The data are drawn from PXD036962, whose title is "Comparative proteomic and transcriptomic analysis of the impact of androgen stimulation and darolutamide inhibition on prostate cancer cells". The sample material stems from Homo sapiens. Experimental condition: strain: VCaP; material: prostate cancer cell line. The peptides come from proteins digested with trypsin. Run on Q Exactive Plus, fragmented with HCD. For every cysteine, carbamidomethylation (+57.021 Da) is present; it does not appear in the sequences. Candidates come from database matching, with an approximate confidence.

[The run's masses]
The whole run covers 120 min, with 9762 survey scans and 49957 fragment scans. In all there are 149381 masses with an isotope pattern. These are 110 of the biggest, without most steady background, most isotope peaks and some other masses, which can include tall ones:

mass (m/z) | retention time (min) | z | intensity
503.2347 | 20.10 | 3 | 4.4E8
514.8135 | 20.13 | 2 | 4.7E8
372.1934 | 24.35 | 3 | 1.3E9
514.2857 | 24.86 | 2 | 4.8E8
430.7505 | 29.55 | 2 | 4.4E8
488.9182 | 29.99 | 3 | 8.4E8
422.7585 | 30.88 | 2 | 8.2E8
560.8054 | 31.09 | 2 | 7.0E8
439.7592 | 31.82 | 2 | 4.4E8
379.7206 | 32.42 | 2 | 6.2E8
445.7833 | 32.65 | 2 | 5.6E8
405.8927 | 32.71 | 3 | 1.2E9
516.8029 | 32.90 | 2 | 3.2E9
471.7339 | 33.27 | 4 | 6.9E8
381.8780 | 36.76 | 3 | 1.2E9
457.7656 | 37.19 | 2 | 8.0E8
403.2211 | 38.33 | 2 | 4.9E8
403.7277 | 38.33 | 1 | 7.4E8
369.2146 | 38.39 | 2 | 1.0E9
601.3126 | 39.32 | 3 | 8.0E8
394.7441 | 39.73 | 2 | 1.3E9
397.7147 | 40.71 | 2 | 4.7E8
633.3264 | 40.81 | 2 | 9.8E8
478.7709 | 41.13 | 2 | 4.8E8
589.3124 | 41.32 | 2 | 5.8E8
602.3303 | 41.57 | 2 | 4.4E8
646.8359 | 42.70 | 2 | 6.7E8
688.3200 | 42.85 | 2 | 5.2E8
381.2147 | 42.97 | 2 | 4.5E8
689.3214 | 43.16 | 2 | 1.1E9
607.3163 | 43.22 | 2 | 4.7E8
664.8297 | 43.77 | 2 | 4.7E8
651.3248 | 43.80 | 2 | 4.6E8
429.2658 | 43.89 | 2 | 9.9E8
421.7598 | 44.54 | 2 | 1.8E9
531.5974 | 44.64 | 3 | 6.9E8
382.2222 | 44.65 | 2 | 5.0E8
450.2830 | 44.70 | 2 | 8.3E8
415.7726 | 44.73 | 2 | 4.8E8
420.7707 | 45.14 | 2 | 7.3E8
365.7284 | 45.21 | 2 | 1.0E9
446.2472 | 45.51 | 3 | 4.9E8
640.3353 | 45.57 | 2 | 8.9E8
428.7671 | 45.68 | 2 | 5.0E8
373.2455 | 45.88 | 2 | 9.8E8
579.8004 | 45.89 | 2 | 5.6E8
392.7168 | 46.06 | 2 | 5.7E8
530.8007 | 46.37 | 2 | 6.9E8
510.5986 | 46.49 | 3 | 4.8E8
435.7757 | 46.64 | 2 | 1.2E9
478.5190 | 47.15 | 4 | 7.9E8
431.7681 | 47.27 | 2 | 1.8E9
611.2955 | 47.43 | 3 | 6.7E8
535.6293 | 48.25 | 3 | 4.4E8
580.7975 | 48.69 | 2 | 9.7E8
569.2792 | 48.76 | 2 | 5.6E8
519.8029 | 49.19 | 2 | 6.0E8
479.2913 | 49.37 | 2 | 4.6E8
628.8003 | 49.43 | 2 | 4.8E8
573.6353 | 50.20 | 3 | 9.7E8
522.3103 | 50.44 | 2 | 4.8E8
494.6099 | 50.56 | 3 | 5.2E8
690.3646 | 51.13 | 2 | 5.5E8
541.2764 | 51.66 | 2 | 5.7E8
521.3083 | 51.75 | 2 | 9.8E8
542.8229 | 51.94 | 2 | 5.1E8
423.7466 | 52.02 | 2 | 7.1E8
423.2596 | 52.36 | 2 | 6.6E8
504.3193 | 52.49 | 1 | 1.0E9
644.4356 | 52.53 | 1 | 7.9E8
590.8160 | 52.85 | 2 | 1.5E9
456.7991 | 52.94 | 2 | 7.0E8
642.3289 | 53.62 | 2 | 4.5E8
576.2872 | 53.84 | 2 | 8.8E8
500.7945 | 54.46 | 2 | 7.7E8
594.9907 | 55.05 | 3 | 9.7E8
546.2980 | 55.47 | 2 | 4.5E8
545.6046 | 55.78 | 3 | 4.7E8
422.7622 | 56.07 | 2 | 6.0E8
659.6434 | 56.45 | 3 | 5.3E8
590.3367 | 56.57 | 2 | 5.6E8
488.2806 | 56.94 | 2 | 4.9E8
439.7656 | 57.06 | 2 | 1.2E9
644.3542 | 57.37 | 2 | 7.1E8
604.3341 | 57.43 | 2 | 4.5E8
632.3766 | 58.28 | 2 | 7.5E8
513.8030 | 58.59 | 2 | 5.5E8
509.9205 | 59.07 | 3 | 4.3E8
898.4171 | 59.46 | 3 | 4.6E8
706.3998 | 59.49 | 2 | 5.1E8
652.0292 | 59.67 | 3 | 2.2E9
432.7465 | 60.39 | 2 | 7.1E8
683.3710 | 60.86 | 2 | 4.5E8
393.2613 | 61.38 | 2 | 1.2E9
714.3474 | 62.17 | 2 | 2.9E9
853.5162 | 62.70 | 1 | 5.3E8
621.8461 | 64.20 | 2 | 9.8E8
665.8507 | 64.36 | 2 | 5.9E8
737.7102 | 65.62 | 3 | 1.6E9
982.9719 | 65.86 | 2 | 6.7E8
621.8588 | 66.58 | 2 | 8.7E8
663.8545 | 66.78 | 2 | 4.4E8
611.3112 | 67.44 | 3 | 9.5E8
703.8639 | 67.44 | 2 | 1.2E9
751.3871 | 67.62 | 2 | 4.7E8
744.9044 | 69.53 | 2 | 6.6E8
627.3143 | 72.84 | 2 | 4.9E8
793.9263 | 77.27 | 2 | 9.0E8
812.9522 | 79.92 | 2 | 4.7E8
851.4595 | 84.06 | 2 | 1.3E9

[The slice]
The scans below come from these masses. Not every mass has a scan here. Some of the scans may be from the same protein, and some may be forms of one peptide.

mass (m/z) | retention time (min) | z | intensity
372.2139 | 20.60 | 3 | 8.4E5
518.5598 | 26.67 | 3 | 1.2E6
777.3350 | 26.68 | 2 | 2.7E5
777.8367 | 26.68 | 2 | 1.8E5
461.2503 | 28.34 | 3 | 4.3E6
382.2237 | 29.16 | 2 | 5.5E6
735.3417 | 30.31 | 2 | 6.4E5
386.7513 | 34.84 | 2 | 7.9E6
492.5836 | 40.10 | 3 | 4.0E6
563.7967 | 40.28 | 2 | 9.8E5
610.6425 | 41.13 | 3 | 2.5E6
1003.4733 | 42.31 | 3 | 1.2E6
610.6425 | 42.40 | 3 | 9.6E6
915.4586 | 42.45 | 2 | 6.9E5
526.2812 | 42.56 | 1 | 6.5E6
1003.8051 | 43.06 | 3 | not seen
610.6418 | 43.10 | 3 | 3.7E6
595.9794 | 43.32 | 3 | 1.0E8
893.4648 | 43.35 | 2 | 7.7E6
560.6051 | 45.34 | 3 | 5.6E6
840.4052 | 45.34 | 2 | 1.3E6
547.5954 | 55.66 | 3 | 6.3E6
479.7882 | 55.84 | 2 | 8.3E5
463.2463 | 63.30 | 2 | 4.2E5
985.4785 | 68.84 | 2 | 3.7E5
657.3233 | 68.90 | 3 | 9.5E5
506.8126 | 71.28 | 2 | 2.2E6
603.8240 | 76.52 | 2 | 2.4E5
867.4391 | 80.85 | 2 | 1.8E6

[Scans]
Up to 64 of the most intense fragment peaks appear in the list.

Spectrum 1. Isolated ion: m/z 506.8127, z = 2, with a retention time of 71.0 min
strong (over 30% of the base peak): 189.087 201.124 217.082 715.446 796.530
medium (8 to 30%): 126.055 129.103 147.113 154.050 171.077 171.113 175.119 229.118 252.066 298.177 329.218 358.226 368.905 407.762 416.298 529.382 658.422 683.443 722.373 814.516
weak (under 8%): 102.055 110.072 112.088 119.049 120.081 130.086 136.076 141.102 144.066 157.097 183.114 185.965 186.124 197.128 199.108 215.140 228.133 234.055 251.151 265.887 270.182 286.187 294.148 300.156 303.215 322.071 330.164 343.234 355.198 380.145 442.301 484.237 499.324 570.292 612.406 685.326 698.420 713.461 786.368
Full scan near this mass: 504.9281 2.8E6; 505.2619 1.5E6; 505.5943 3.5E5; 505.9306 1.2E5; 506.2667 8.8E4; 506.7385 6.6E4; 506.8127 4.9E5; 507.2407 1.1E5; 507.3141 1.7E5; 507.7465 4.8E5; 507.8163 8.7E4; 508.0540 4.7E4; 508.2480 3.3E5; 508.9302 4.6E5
Assignments: 175.119: y1 +R; 303.215: y2 +K; 416.298: y3 +I; 529.382: y4 +I; 658.422: y5 +E; 715.446: y6 +G; 358.226: y6^2; 814.516: y7 +V; 407.762: y7^2; 199.108: b2 +[Formyl]-GL; 298.177: b3 +V; 355.198: b4 +G; 484.237: b5 +E; 286.187: y2-NH3; 698.420: y6-NH3; 171.113: a2; 270.182: a3; 300.156: int GEI; 102.055: immonium E; 112.088: immonium R-NH3
Possible identities:
  [Formyl]-GLVGEIIKR: 85%

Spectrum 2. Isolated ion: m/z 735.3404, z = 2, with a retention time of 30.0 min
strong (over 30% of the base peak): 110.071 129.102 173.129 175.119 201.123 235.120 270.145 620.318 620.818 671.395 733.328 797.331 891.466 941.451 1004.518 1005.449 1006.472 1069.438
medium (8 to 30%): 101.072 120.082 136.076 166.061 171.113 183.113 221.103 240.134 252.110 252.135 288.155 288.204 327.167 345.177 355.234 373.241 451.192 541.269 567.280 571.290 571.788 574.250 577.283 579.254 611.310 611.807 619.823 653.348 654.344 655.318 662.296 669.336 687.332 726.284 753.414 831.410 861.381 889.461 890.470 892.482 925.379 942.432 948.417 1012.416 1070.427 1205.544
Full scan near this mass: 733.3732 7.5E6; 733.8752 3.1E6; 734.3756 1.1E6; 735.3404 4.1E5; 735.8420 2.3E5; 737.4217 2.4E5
Assignments: 175.119: y1 +R; 451.192: y3 +M[Oxidation]E; 579.254: y4 +Q; 726.284: y5 +M[Oxidation]; 797.331: y6 +A; 925.379: y7 +Q; 1012.416: y8 +S; 1069.438: y9 +G; 201.123: b2 +IS; 288.155: b3 +S; 733.328: y6-CH4SO; 861.381: y7-CH4SO; 948.417: y8-CH4SO; 183.113: b2-H2O; 270.145: b3-H2O; 173.129: a2; 345.177: int SSLG; 101.072: immonium Q
Possible identities:
  ISSLGSQAM[Oxidation]QM[Oxidation]ER: 99%

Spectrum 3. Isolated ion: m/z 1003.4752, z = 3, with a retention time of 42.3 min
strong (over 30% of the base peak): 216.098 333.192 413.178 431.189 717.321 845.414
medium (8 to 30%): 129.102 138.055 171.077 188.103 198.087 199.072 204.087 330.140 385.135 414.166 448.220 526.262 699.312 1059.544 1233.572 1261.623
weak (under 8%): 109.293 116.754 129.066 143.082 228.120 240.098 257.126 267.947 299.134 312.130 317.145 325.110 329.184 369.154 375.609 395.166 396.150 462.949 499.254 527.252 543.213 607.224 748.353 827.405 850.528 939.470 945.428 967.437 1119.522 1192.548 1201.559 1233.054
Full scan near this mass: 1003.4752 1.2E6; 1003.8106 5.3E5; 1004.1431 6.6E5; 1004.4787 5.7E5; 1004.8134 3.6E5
Assignments: 333.192: y2 +WK; 448.220: y3 +D; 717.321: y6 +PGD; 845.414: y7 +K; 1059.544: y9 +TI; 1261.623: y11 +TT; 748.353: y13^2 +SM[Oxidation]; 1233.054: y22^2; 216.098: b2 +NT; 330.140: b3 +N; 431.189: b4 +T; 129.102: y1-H2O; 699.312: y6-H2O; 827.405: y7-H2O; 967.437: y17-NH3^2; 198.087: b2-H2O; 199.072: b2-NH3; 312.130: b3-H2O; 413.178: b4-H2O; 414.166: b4-NH3; 526.262: b5-H2O; 527.252: b5-NH3; 188.103: a2; 257.126: int QQ; 299.134: int TNT-H2O; 317.145: int TNT; 329.184: int NTI; 385.135: int PGDD
Possible identities:
  NTNTINNGTQQQAQSM[Oxidation]TTTIKPGDDWK: 90%

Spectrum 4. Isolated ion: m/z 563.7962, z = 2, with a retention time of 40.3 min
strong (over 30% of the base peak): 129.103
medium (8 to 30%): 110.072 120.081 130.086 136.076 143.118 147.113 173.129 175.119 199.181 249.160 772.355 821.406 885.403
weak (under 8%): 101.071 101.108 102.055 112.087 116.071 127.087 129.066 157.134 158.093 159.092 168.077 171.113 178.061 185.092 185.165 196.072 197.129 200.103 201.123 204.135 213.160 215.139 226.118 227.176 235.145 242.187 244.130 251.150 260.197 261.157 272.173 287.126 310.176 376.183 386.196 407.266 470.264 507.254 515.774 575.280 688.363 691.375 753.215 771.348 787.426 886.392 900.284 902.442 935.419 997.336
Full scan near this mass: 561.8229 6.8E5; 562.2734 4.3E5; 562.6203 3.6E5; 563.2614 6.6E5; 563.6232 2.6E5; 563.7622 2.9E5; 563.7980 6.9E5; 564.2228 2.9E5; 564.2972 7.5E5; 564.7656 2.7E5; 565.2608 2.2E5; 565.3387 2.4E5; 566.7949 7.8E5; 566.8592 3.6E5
Assignments: 147.113: y1 +K; 260.197: y2 +L; 407.266: y3 +F; 885.403: y7; 507.254: y8^2 +K; 242.187: b2 +LK; 129.103: y1-H2O; 130.086: y1-NH3; 821.406: y7-CH4SO; 101.108: immonium K; 102.055: immonium E; 120.081: immonium F
Possible identities:
  LKSEM[Oxidation]DFLK: 99%

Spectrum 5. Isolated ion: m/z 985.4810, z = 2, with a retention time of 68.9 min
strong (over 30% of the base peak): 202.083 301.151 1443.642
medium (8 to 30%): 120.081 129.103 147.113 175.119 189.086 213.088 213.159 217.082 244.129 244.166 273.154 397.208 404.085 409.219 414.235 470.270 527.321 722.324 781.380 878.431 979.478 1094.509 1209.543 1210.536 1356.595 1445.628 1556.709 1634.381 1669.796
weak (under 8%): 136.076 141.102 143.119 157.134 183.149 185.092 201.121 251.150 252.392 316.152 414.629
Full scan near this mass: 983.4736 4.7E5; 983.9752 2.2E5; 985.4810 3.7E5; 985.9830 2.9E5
Assignments: 175.119: y1 +R; 409.219: y3 +SF; 781.380: y6 +EKD; 878.431: y7 +P; 979.478: y8 +T; 1094.509: y9 +D; 1209.543: y10 +D; 1356.595: y11 +F; 1443.642: y12 +S; 722.324: y12^2; 1556.709: y13 +L; 1669.796: y14 +L; 202.083: b2 +SN; 301.151: b3 +V; 414.235: b4 +L; 527.321: b5 +L; 397.208: b4-NH3; 273.154: a3; 189.086: int DT-CO; 201.121: int LS; 213.159: int VL; 217.082: int DT; 244.129: int KD; 120.081: immonium F; 1210.536: y10 13C
Possible identities:
  SNVLLSFDDTPEKDSFR: 99%

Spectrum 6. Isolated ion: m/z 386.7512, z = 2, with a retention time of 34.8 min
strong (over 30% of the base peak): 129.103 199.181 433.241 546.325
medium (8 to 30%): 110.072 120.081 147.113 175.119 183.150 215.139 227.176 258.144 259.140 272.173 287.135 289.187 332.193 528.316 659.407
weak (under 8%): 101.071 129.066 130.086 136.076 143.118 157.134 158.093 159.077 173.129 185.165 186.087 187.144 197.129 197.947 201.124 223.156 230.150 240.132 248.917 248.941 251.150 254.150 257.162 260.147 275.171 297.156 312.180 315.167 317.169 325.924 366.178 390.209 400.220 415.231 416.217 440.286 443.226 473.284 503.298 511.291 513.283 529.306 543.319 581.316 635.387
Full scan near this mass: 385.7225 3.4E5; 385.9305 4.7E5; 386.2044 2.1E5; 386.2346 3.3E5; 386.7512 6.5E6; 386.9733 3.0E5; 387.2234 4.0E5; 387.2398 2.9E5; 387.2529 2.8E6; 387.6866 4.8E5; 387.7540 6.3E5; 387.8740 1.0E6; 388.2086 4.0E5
Assignments: 147.113: y1 +K; 275.171: y2 +Q; 332.193: y3 +G; 433.241: y4 +T; 546.325: y5 +L; 659.407: y6 +I; 227.176: b2 +II; 129.103: y1-H2O; 130.086: y1-NH3; 257.162: y2-H2O; 258.144: y2-NH3; 315.167: y3-NH3; 415.231: y4-H2O; 416.217: y4-NH3; 528.316: y5-H2O; 199.181: a2; 158.093: int GQ-CO; 159.077: int TG; 186.087: int GQ; 187.144: int LT-CO; 197.129: int LT-H2O; 215.139: int LT; 287.135: int TGQ; 400.220: int LTGQ; 101.071: immonium Q
Possible identities:
  IILTGQK: 99%

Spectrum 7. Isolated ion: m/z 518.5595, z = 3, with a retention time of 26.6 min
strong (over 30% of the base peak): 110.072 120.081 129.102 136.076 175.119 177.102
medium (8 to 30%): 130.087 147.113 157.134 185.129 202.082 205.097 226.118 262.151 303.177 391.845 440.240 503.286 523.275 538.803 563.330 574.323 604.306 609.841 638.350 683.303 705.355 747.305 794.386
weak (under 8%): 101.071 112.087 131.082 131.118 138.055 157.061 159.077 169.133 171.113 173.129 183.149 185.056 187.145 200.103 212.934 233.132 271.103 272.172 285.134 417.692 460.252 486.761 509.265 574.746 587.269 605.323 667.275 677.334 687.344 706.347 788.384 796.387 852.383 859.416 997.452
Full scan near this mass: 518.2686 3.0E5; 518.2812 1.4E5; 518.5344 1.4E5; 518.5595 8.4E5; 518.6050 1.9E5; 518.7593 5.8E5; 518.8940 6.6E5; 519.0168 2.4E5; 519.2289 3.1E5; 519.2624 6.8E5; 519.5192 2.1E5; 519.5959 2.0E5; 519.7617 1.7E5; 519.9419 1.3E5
Assignments: 175.119: y1 +R; 303.177: y2 +Q; 440.240: y3 +H; 587.269: y4 +M[Oxidation]; 747.305: y5 +C; 574.746: y9^2; 205.097: b2 +GF; 523.275: y4-CH4SO; 683.303: y5-CH4SO; 796.387: y6-CH4SO; 177.102: a2; 101.071: immonium Q; 110.072: immonium H; 112.087: immonium R-NH3; 120.081: immonium F
Possible identities:
  GFSNSSNLCM[Oxidation]HQR: 99%

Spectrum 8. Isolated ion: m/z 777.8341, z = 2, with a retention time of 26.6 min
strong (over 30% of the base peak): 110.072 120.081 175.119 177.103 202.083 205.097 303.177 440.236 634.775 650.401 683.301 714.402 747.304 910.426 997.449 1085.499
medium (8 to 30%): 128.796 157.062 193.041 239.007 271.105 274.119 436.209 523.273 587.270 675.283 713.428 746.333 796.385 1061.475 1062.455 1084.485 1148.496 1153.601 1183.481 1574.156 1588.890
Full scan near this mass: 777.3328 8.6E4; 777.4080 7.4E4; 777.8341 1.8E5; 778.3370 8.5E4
Assignments: 175.119: y1 +R; 303.177: y2 +Q; 440.236: y3 +H; 587.270: y4 +M[Oxidation]; 747.304: y5 +C; 1148.496: y9; 675.283: y11^2 +SN; 205.097: b2 +GF; 523.273: y4-CH4SO; 683.301: y5-CH4SO; 796.385: y6-CH4SO; 910.426: y7-CH4SO; 274.119: b3-H2O; 177.103: a2; 202.083: int SN; 110.072: immonium H; 120.081: immonium F
Possible identities:
  GFSNSSNLCM[Oxidation]HQR via the M+1 peak: 99%

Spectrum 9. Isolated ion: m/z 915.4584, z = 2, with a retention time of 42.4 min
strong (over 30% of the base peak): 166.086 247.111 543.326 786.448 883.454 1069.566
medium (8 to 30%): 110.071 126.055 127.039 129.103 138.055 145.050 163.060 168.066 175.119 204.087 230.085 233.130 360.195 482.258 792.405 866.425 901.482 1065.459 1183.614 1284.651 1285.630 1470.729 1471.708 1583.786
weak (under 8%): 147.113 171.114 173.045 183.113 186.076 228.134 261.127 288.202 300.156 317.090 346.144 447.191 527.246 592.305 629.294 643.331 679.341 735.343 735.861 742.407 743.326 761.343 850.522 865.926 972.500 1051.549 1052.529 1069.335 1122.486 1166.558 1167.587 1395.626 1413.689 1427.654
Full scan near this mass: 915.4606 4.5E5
Assignments: 175.119: y1 +R; 288.202: y2 +I; 543.326: y5 +PGT; 786.448: y7 +S[Formyl]K; 901.482: y8 +D; 972.500: y9 +A; 1069.566: y10 +P; 1183.614: y11 +N; 592.305: y11^2; 1284.651: y12 +T; 1413.689: y13 +E; 1470.729: y14 +G; 735.861: y14^2; 1583.786: y15 +L; 792.405: y15^2; 865.926: y16^2 +M[Oxidation]; 247.111: b2 +VM[Oxidation]; 360.195: b3 +L; 761.343: b7; 883.454: y8-H2O; 1051.549: y10-H2O; 1052.529: y10-NH3; 183.113: b2-CH4SO; 482.258: b5-CH4SO; 629.294: b6-H2O; 171.114: int LG; 233.130: int M[Oxidation]L-CO; 261.127: int M[Oxidation]L; 300.156: int LGE; 447.191: int M[Oxidation]LGE; 527.246: int PADS[Formyl]K; 866.425: y16^2 13C
Possible identities:
  VM[Oxidation]LGETNPADS[Formyl]KPGTIR: 85%

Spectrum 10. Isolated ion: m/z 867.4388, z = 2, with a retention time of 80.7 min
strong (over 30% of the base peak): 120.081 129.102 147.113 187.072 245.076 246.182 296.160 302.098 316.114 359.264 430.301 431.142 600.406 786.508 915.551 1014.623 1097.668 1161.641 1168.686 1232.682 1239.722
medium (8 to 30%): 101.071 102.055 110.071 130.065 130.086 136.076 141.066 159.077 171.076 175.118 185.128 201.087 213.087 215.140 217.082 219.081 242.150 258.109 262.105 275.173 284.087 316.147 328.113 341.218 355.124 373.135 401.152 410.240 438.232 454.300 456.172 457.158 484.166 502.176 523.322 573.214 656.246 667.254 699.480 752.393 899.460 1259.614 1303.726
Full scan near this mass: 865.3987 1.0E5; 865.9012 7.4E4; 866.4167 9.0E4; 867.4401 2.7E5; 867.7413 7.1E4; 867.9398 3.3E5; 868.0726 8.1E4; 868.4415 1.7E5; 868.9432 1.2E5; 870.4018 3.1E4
Assignments: 147.113: y1 +K; 246.182: y2 +V; 359.264: y3 +L; 430.301: y4 +A; 600.406: y6 +GL; 699.480: y7 +V; 786.508: y8 +S; 915.551: y9 +E; 1014.623: y10 +V; 1161.641: y11 +M[Oxidation]; 1232.682: y12 +A; 1303.726: y13 +A; 187.072: b2 +GE; 302.098: b3 +D; 431.142: b4 +E; 502.176: b5 +A; 573.214: b6 +A; 129.102: y1-H2O; 130.086: y1-NH3; 1168.686: y12-CH4SO; 284.087: b3-H2O; 484.166: b5-H2O; 159.077: a2; 185.128: int LA; 201.087: int EA; 217.082: int ES; 219.081: int AM[Oxidation]; 242.150: int GLA; 245.076: int ED; 316.114: int DEA; 341.218: int VGLA; 102.055: immonium E
Possible identities:
  GEDEAAM[Oxidation]VESVGLALVK: 99%

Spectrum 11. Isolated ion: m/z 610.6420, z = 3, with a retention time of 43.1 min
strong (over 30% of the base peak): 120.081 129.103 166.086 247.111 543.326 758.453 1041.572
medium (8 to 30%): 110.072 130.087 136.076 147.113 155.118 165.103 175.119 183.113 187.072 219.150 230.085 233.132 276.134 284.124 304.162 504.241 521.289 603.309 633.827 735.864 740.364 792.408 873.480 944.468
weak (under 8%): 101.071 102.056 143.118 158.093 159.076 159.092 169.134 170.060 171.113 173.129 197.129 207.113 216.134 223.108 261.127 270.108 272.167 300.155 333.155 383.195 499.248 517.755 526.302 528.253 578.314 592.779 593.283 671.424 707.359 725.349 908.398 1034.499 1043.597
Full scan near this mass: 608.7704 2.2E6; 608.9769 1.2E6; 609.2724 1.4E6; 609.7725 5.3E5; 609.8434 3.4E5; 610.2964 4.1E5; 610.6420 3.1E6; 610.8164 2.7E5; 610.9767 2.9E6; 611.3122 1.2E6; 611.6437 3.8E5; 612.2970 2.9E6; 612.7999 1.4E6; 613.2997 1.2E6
The same neutral mass as scan 9, at another charge. A modification may sit on another residue here, which would move the fragments between the two sites. The peaks in common include that scan's b2, y1, y5, y14^2 and y15^2.
Assignments: 175.119: y1 +R; 543.326: y5; 272.167: y5^2; 671.424: y6 +K; 758.453: y7 +S; 873.480: y8 +D; 1041.572: y10 +PA; 521.289: y10^2; 578.314: y11^2 +N; 707.359: y13^2 +ET[Formyl]; 735.864: y14^2 +G; 792.408: y15^2 +L; 247.111: b2 +VM[Oxidation]; 158.093: y1-NH3; 526.302: y5-NH3; 633.827: y12-H2O^2; 183.113: b2-CH4SO; 528.253: b5-H2O; 725.349: b7-CH4SO; 284.124: int PAD; 300.155: int LGE; 102.056: immonium E
Possible identities:
  VM[Oxidation]LGET[Formyl]NPADSKPGTIR: 90%

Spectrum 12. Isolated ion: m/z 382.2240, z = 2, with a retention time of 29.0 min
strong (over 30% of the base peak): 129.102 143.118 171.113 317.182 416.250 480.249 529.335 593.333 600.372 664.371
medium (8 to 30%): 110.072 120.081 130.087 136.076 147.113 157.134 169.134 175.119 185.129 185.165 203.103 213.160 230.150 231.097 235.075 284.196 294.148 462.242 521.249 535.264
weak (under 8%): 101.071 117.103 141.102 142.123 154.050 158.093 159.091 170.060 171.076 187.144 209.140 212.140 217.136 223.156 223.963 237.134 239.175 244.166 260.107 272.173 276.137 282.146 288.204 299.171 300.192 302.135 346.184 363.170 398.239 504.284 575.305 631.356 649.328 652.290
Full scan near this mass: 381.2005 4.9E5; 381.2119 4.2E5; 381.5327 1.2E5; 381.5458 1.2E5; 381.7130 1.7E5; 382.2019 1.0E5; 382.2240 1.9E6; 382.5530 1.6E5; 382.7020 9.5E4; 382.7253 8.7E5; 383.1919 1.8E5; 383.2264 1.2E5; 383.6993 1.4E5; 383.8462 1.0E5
Assignments: 147.113: y1 +K; 294.148: y2 +M[Oxidation]; 480.249: y4 +VS; 593.333: y5 +I; 664.371: y6 +A; 171.113: b2 +VA; 284.196: b3 +I; 129.102: y1-H2O; 130.087: y1-NH3; 230.150: y2-CH4SO; 276.137: y2-H2O; 317.182: y3-CH4SO; 363.170: y3-H2O; 416.250: y4-CH4SO; 462.242: y4-H2O; 529.335: y5-CH4SO; 600.372: y6-CH4SO; 143.118: a2; 300.192: int IVS
Possible identities:
  VAIVSM[Oxidation]K: 98%

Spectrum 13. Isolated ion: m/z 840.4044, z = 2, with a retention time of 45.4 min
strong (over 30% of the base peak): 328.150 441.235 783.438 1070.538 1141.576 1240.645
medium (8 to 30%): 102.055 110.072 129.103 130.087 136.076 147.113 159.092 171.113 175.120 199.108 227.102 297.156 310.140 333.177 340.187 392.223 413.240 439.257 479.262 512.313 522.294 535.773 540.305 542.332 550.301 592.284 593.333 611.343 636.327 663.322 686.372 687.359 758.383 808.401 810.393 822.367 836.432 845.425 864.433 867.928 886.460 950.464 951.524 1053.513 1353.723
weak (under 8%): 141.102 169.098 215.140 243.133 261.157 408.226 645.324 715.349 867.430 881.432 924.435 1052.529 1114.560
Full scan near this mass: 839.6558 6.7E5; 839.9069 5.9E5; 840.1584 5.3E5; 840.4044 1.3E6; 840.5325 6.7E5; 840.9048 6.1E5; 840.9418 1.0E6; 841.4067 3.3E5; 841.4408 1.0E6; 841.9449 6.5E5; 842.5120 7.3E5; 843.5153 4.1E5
Assignments: 147.113: y1 +K; 333.177: y3 +GE; 822.367: y7; 950.464: y8 +K; 129.103: y1-H2O; 130.087: y1-NH3; 886.460: y8-CH4SO; 169.098: b2-H2O; 808.401: precursor-CH4SO^2; 102.055: immonium E; 159.092: immonium W
Possible identities:
  VSWEEVKNEM[Oxidation]VGEK: 90%
Apparently also in the isolation window: TPEIVAPQSAHAAFNK (2+), giving 199.108: b2; 261.157: y2; 328.150: b3; 408.226: y3; 441.235: b4; 479.262: y4; 540.305: b5; 550.301: y5; 611.343: b6; 687.359: y6; 845.425: y8; 1070.538: y10; 1141.576: y11; 1240.645: y12; 1353.723: y13

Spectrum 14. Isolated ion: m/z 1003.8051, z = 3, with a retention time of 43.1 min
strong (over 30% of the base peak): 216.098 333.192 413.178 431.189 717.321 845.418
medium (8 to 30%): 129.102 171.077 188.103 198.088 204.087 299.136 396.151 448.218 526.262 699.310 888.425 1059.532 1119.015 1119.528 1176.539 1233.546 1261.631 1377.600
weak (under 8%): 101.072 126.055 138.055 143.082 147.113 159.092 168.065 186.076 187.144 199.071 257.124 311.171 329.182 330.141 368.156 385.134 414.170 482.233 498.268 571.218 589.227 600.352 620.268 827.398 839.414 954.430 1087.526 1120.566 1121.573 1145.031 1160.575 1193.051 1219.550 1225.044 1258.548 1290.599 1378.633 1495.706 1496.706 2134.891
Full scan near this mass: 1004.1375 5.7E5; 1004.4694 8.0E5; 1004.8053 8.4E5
Compared with scan 3, the neutral mass is about 0.99 Da heavier. Recurring here: that scan's b3, b4, y2, y3, y6, y7, y9 and y11. Shifted by that mass, divided by the ion's charge: scan 3's y22^2 to 1233.546.
Assignments: 147.113: y1 +K; 333.192: y2 +W; 448.218: y3 +D; 620.268: y5 +GD; 717.321: y6 +P; 845.418: y7 +K; 1059.532: y9 +TI; 1261.631: y11 +TT; 1495.706: y13 +SM[Oxidation]; 1119.015: y20^2; 1176.539: y21^2 +N[Deamidated]; 1233.546: y22^2 +N; 216.098: b2 +NT; 330.141: b3 +N; 431.189: b4 +T; 129.102: y1-H2O; 699.310: y6-H2O; 827.398: y7-H2O; 1225.044: y22-NH3^2; 198.088: b2-H2O; 199.071: b2-NH3; 413.178: b4-H2O; 526.262: b5-H2O; 188.103: a2; 257.124: int QQ; 311.171: int NTI-H2O; 329.182: int NTI; 385.134: int PGDD; 571.218: int PGDDW; 101.072: immonium Q; 159.092: immonium W; 1496.706: y13 13C
Possible identities:
  NTNTINN[Deamidated]GTQQQAQSM[Oxidation]TTTIKPGDDWK: 70%
  NTNTINNGTQQQ[Deamidated]AQSM[Oxidation]TTTIKPGDDWK: 5%
  NTNTINNGTQQ[Deamidated]QAQSM[Oxidation]TTTIKPGDDWK: 5%
  NTNTINNGTQ[Deamidated]QQAQSM[Oxidation]TTTIKPGDDWK: 5%
Positional isomers that this scan does not fully resolve.

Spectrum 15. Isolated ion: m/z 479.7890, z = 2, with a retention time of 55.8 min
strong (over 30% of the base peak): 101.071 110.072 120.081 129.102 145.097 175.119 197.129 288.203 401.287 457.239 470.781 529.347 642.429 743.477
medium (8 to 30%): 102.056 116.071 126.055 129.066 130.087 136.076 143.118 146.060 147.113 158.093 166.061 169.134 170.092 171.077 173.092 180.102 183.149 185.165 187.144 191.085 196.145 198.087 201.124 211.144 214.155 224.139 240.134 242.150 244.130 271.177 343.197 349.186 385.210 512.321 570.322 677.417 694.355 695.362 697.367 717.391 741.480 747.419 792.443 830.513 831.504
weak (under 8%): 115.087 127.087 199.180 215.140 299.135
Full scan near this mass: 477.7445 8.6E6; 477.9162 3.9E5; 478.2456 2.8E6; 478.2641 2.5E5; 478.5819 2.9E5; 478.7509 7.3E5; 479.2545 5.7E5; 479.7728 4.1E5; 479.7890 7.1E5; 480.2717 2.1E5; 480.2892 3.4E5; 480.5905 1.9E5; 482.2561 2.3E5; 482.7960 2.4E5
Assignments: 175.119: y1 +R; 288.203: y2 +L; 401.287: y3 +L; 529.347: y4 +Q; 642.429: y5 +L; 743.477: y6 +T; 830.513: y7 +S; 158.093: y1-NH3; 271.177: y2-NH3; 512.321: y4-NH3; 198.087: b2-H2O; 299.135: b3-H2O; 101.071: a1; 470.781: precursor-H2O^2; 343.197: int TLQ
Possible identities:
  QSTLQLLR: 99%

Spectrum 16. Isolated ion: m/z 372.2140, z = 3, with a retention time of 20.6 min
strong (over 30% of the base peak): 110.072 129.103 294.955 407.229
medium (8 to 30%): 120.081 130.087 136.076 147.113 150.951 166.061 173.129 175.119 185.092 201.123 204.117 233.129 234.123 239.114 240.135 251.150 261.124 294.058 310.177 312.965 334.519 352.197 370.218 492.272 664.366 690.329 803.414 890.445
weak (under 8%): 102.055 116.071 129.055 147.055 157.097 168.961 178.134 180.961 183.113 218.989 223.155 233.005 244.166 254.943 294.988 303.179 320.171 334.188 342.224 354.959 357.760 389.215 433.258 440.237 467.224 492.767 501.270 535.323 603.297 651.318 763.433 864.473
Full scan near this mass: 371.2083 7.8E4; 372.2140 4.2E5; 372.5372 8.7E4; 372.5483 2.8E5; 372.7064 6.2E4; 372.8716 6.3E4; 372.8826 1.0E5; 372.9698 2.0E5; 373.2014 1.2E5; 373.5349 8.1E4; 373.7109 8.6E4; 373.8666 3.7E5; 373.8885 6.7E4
Assignments: 147.113: y1 +K; 310.177: y2 +Y; 407.229: y3 +P; 204.117: y3^2; 535.323: y4 +K; 664.366: y5 +E; 763.433: y6 +V; 864.473: y7 +T; 501.270: y8^2 +H; 334.519: y8^3; 251.150: b2 +IH; 352.197: b3 +T; 129.103: y1-H2O; 130.087: y1-NH3; 389.215: y3-H2O; 492.272: y8-H2O^2; 334.188: b3-H2O; 433.258: b4-H2O; 223.155: a2; 467.224: int HTVE; 102.055: immonium E; 110.072: immonium H; 136.076: immonium Y
Possible identities:
  IHTVEKPYK: 99%

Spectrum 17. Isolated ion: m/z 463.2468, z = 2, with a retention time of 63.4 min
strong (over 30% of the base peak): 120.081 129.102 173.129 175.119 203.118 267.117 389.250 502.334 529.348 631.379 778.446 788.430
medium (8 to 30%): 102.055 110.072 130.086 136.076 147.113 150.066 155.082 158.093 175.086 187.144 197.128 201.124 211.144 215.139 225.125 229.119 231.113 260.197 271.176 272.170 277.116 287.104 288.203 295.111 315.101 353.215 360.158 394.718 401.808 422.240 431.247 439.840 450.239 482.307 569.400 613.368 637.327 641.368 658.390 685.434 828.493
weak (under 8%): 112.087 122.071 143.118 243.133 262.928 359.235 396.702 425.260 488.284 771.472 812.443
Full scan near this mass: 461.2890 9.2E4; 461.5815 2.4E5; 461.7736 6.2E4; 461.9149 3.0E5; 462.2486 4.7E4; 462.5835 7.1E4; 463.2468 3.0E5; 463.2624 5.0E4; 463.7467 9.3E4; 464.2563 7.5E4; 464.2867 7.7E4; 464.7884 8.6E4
Assignments: 175.119: y1 +R; 288.203: y2 +L; 389.250: y3 +T; 502.334: y4 +L; 631.379: y5 +E; 778.446: y6 +F; 295.111: b2 +M[Oxidation]F; 158.093: y1-NH3; 271.176: y2-NH3; 613.368: y5-H2O; 231.113: b2-CH4SO; 360.158: b3-CH4SO; 267.117: a2; 431.247: precursor-CH4SO^2; 102.055: immonium E; 112.087: immonium R-NH3; 120.081: immonium F
Possible identities:
  M[Oxidation]FELTLR: 99%

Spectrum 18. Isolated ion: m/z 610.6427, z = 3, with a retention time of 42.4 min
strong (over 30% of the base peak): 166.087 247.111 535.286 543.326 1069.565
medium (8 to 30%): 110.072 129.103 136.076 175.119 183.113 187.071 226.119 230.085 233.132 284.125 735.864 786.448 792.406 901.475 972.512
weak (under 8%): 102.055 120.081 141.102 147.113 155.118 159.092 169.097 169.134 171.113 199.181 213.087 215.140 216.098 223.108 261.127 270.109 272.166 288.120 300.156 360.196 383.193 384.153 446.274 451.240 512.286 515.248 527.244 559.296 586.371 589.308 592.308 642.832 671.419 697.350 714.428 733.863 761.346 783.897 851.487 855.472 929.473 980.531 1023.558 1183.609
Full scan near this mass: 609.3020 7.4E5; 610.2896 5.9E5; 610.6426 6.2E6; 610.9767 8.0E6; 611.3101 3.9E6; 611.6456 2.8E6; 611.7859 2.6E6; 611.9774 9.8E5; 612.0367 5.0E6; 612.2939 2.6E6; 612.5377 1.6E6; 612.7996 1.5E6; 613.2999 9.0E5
The same precursor as scan 11. A modification may sit on another residue here, which would move the fragments between the two sites. The peaks in common include scan 11's b2, y1, y5, y5^2, y6, y14^2 and y15^2.
Assignments: 175.119: y1 +R; 446.274: y4 +GTI; 543.326: y5 +P; 272.166: y5^2; 671.419: y6 +K; 786.448: y7 +S[Formyl]; 901.475: y8 +D; 451.240: y8^2; 972.512: y9 +A; 1069.565: y10 +P; 535.286: y10^2; 1183.609: y11 +N; 592.308: y11^2; 642.832: y12^2 +T; 735.864: y14^2 +GE; 792.406: y15^2 +L; 247.111: b2 +VM[Oxidation]; 360.196: b3 +L; 761.346: b7; 783.897: y15-NH3^2; 183.113: b2-CH4SO; 697.350: b7-CH4SO; 589.308: precursor-CH4SO^3; 141.102: int PA-CO; 169.097: int PA; 171.113: int LG; 187.071: int GE; 215.140: int TI; 216.098: int TN; 233.132: int M[Oxidation]L-CO; 261.127: int M[Oxidation]L; 270.109: int GET-H2O; 284.125: int PAD; 288.120: int GET; 300.156: int LGE; 527.244: int PADS[Formyl]K; 102.055: immonium E
Possible identities:
  VM[Oxidation]LGETNPADS[Formyl]KPGTIR: 90%

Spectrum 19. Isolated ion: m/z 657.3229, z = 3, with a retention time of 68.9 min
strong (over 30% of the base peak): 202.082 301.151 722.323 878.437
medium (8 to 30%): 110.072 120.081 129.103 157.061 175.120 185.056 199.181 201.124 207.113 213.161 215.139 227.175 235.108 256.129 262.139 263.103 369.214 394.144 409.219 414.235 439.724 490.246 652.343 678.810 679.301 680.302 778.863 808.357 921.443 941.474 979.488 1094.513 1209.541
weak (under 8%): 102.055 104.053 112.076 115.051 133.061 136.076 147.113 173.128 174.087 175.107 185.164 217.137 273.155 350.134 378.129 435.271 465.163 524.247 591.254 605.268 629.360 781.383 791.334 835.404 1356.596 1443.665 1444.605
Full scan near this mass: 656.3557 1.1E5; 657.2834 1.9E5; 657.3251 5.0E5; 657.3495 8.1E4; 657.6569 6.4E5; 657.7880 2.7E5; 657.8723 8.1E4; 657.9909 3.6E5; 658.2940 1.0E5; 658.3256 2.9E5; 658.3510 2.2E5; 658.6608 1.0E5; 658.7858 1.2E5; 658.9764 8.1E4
Same neutral mass as scan 5, at another charge and at about the same time. Shared peaks include scan 5's y3, y6, y7, y8, y9, y10, y11 and y12^2.
Assignments: 175.120: y1 +R; 409.219: y3 +SF; 524.247: y4 +D; 652.343: y5 +K; 781.383: y6 +E; 878.437: y7 +P; 439.724: y7^2; 979.488: y8 +T; 490.246: y8^2; 1094.513: y9 +D; 1209.541: y10 +D; 605.268: y10^2; 1356.596: y11 +F; 678.810: y11^2; 722.323: y12^2 +S; 778.863: y13^2 +L; 835.404: y14^2 +L; 202.082: b2 +SN; 301.151: b3 +V; 414.235: b4 +L; 185.056: b2-NH3; 174.087: a2; 273.155: a3; 173.128: int LS-CO; 185.164: int VL-CO; 199.181: int LL-CO; 201.124: int LS; 207.113: int SF-CO; 213.161: int VL; 227.175: int LL; 235.108: int SF; 263.103: int FD; 350.134: int SFD; 378.129: int FDD; 465.163: int SFDD; 102.055: immonium E; 120.081: immonium F
Possible identities:
  SNVLLSFDDTPEKDSFR: 99%

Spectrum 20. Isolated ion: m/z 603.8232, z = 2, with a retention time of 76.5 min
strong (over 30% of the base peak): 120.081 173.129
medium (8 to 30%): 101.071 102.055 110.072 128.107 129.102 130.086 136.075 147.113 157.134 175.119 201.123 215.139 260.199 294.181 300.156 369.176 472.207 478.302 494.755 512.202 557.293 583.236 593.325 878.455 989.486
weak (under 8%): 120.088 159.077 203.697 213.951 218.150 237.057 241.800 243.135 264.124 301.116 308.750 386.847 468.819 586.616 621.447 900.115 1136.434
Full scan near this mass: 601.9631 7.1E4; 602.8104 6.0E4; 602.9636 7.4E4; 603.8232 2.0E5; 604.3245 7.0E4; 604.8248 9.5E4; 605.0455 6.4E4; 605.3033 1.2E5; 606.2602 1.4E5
Assignments: no assignments
Possible identities: no peptide assigned

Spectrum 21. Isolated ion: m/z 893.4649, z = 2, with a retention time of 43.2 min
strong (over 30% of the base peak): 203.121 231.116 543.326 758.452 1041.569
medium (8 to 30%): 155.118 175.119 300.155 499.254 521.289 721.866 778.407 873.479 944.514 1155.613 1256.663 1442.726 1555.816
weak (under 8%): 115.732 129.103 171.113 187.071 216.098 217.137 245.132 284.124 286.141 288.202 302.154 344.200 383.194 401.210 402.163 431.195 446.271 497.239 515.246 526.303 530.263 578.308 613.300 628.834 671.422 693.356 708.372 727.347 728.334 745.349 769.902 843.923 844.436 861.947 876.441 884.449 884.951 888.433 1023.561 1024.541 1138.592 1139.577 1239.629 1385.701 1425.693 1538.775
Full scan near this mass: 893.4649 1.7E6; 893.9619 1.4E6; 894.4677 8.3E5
Against scan 9, the neutral mass is about 43.99 Da lighter. Shared peaks include scan 9's y1, y2 and y5. Moved by the same mass, divided by the ion's charge: that scan's y16^2 to 843.923.
Assignments: 175.119: y1 +R; 288.202: y2 +I; 446.271: y4 +GT; 543.326: y5 +P; 671.422: y6 +K; 758.452: y7 +S; 873.479: y8 +D; 944.514: y9 +A; 1041.569: y10 +P; 521.289: y10^2; 1155.613: y11 +N; 578.308: y11^2; 1256.663: y12 +T; 628.834: y12^2; 1385.701: y13 +E; 693.356: y13^2; 1442.726: y14 +G; 721.866: y14^2; 1555.816: y15 +L; 778.407: y15^2; 843.923: y16^2 +M; 231.116: b2 +VM; 344.200: b3 +L; 530.263: b5 +GE; 745.349: b7 +TN; 526.303: y5-NH3; 1023.561: y10-H2O; 1024.541: y10-NH3; 1138.592: y11-NH3; 1239.629: y12-NH3; 1425.693: y14-NH3; 1538.775: y15-NH3; 769.902: y15-NH3^2; 613.300: b6-H2O; 727.347: b7-H2O; 728.334: b7-NH3; 203.121: a2; 884.449: precursor-H2O^2; 884.951: precursor-NH3^2; 171.113: int LG; 187.071: int GE; 216.098: int TN; 217.137: int ML-CO; 245.132: int ML; 284.124: int PAD; 300.155: int LGE; 302.154: int MLG; 402.163: int GETN; 431.195: int MLGE; 499.254: int PADSK
Possible identities:
  VMLGETNPADSKPGTIR: 99%

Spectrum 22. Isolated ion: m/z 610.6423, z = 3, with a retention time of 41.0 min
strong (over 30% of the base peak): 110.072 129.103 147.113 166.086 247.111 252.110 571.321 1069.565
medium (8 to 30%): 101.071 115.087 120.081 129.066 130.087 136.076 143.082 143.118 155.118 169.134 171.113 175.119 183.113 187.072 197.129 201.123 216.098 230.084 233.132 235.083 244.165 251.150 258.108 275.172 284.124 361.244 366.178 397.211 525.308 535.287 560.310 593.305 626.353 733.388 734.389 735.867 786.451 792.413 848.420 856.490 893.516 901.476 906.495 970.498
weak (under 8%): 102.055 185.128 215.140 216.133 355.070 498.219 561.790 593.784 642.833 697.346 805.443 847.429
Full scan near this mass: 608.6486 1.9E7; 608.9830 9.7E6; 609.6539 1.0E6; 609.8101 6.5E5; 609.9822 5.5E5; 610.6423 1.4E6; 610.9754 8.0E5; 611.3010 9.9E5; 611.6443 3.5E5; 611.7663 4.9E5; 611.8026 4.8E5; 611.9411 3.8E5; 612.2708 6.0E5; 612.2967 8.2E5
The same precursor as scan 11, but 2 min earlier. A modification may sit on another residue here, which would move the fragments between the two sites. Recurring here: that scan's b2, y1, y14^2 and y15^2.
Assignments: 175.119: y1 +R; 571.321: y5; 786.451: y7 +SK; 901.476: y8 +D; 1069.565: y10 +PA; 535.287: y10^2; 642.833: y12^2 +TN; 735.867: y14^2 +GE; 792.413: y15^2 +L; 247.111: b2 +VM[Oxidation]; 183.113: b2-CH4SO; 284.124: int PAD; 397.211: int PGT[Formyl]I; 102.055: immonium E
Possible identities:
  VM[Oxidation]LGETNPADSKPGT[Formyl]IR: 85%

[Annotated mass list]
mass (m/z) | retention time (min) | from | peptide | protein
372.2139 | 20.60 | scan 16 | IHTVEKPYK | ZNF664 (or a close relative)
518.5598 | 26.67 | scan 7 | GFSNSSNLCM[Oxidation]HQR | ZNF664
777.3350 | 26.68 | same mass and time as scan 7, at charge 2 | GFSNSSNLCM[Oxidation]HQR | ZNF664
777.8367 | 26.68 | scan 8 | GFSNSSNLCM[Oxidation]HQR via the M+1 peak | ZNF664
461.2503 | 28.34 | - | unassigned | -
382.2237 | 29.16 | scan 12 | VAIVSM[Oxidation]K | GNE
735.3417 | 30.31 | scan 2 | ISSLGSQAM[Oxidation]QM[Oxidation]ER | BCR
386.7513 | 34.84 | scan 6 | IILTGQK | VCPIP1
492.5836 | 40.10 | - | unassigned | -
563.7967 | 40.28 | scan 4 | LKSEM[Oxidation]DFLK | RELCH
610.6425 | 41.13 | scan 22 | VM[Oxidation]LGETNPADSKPGT[Formyl]IR | NME2 (or a close relative)
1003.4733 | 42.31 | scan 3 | NTNTINNGTQQQAQSM[Oxidation]TTTIKPGDDWK | DDX6
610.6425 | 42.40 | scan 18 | VM[Oxidation]LGETNPADS[Formyl]KPGTIR | NME2 (or a close relative)
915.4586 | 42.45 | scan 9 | VM[Oxidation]LGETNPADS[Formyl]KPGTIR | NME2 (or a close relative)
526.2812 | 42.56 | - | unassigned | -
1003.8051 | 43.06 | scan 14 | NTNTINN[Deamidated]GTQQQAQSM[Oxidation]TTTIKPGDDWK (site uncertain) | DDX6
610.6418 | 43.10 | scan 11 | VM[Oxidation]LGET[Formyl]NPADSKPGTIR | NME2 (or a close relative)
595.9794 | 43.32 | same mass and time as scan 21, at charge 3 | VMLGETNPADSKPGTIR | NME2 (or a close relative)
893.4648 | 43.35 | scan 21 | VMLGETNPADSKPGTIR | NME2 (or a close relative)
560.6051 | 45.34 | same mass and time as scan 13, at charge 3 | VSWEEVKNEM[Oxidation]VGEK | HARS1
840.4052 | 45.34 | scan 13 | VSWEEVKNEM[Oxidation]VGEK | HARS1
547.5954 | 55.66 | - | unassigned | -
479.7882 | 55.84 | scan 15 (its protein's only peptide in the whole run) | QSTLQLLR | HMGXB3 (rests on one peptide)
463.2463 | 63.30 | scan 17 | M[Oxidation]FELTLR | RELCH
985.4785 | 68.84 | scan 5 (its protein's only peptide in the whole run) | SNVLLSFDDTPEKDSFR | TSC2 (rests on one peptide)
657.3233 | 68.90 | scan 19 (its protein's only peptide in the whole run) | SNVLLSFDDTPEKDSFR | TSC2 (rests on one peptide)
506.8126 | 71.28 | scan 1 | [Formyl]-GLVGEIIKR | NME2 (or a close relative)
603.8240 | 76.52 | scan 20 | unassigned | -
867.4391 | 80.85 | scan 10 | GEDEAAM[Oxidation]VESVGLALVK | GNE

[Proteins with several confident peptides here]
- Scans 1, 9, 11, 18, 21 and 22: 2 peptides of Isoform 3 of Nucleoside diphosphate kinase B (NME2, P22392-2). These scans cover residues 19-27 and 89-105 of its 267 residues. Each could also come from a close relative.
- Scans 4 and 17: 2 peptides of RAB11-binding protein RELCH (RELCH, Q9P260). These scans cover residues 383-391 and 987-993 of its 1216 residues.
- Scans 7, 8 and 16: 2 peptides of Zinc finger protein 664 (ZNF664, Q8N3J9). These scans cover residues 80-88 and 123-135 of its 261 residues. 1 of the peptides could also come from a close relative.
- Scans 10 and 12: 2 peptides of Bifunctional UDP-N-acetylglucosamine 2-epimerase/N-acetylmannosamine kinase (GNE, Q9Y223). These scans cover residues 78-94 and 421-427 of its 722 residues.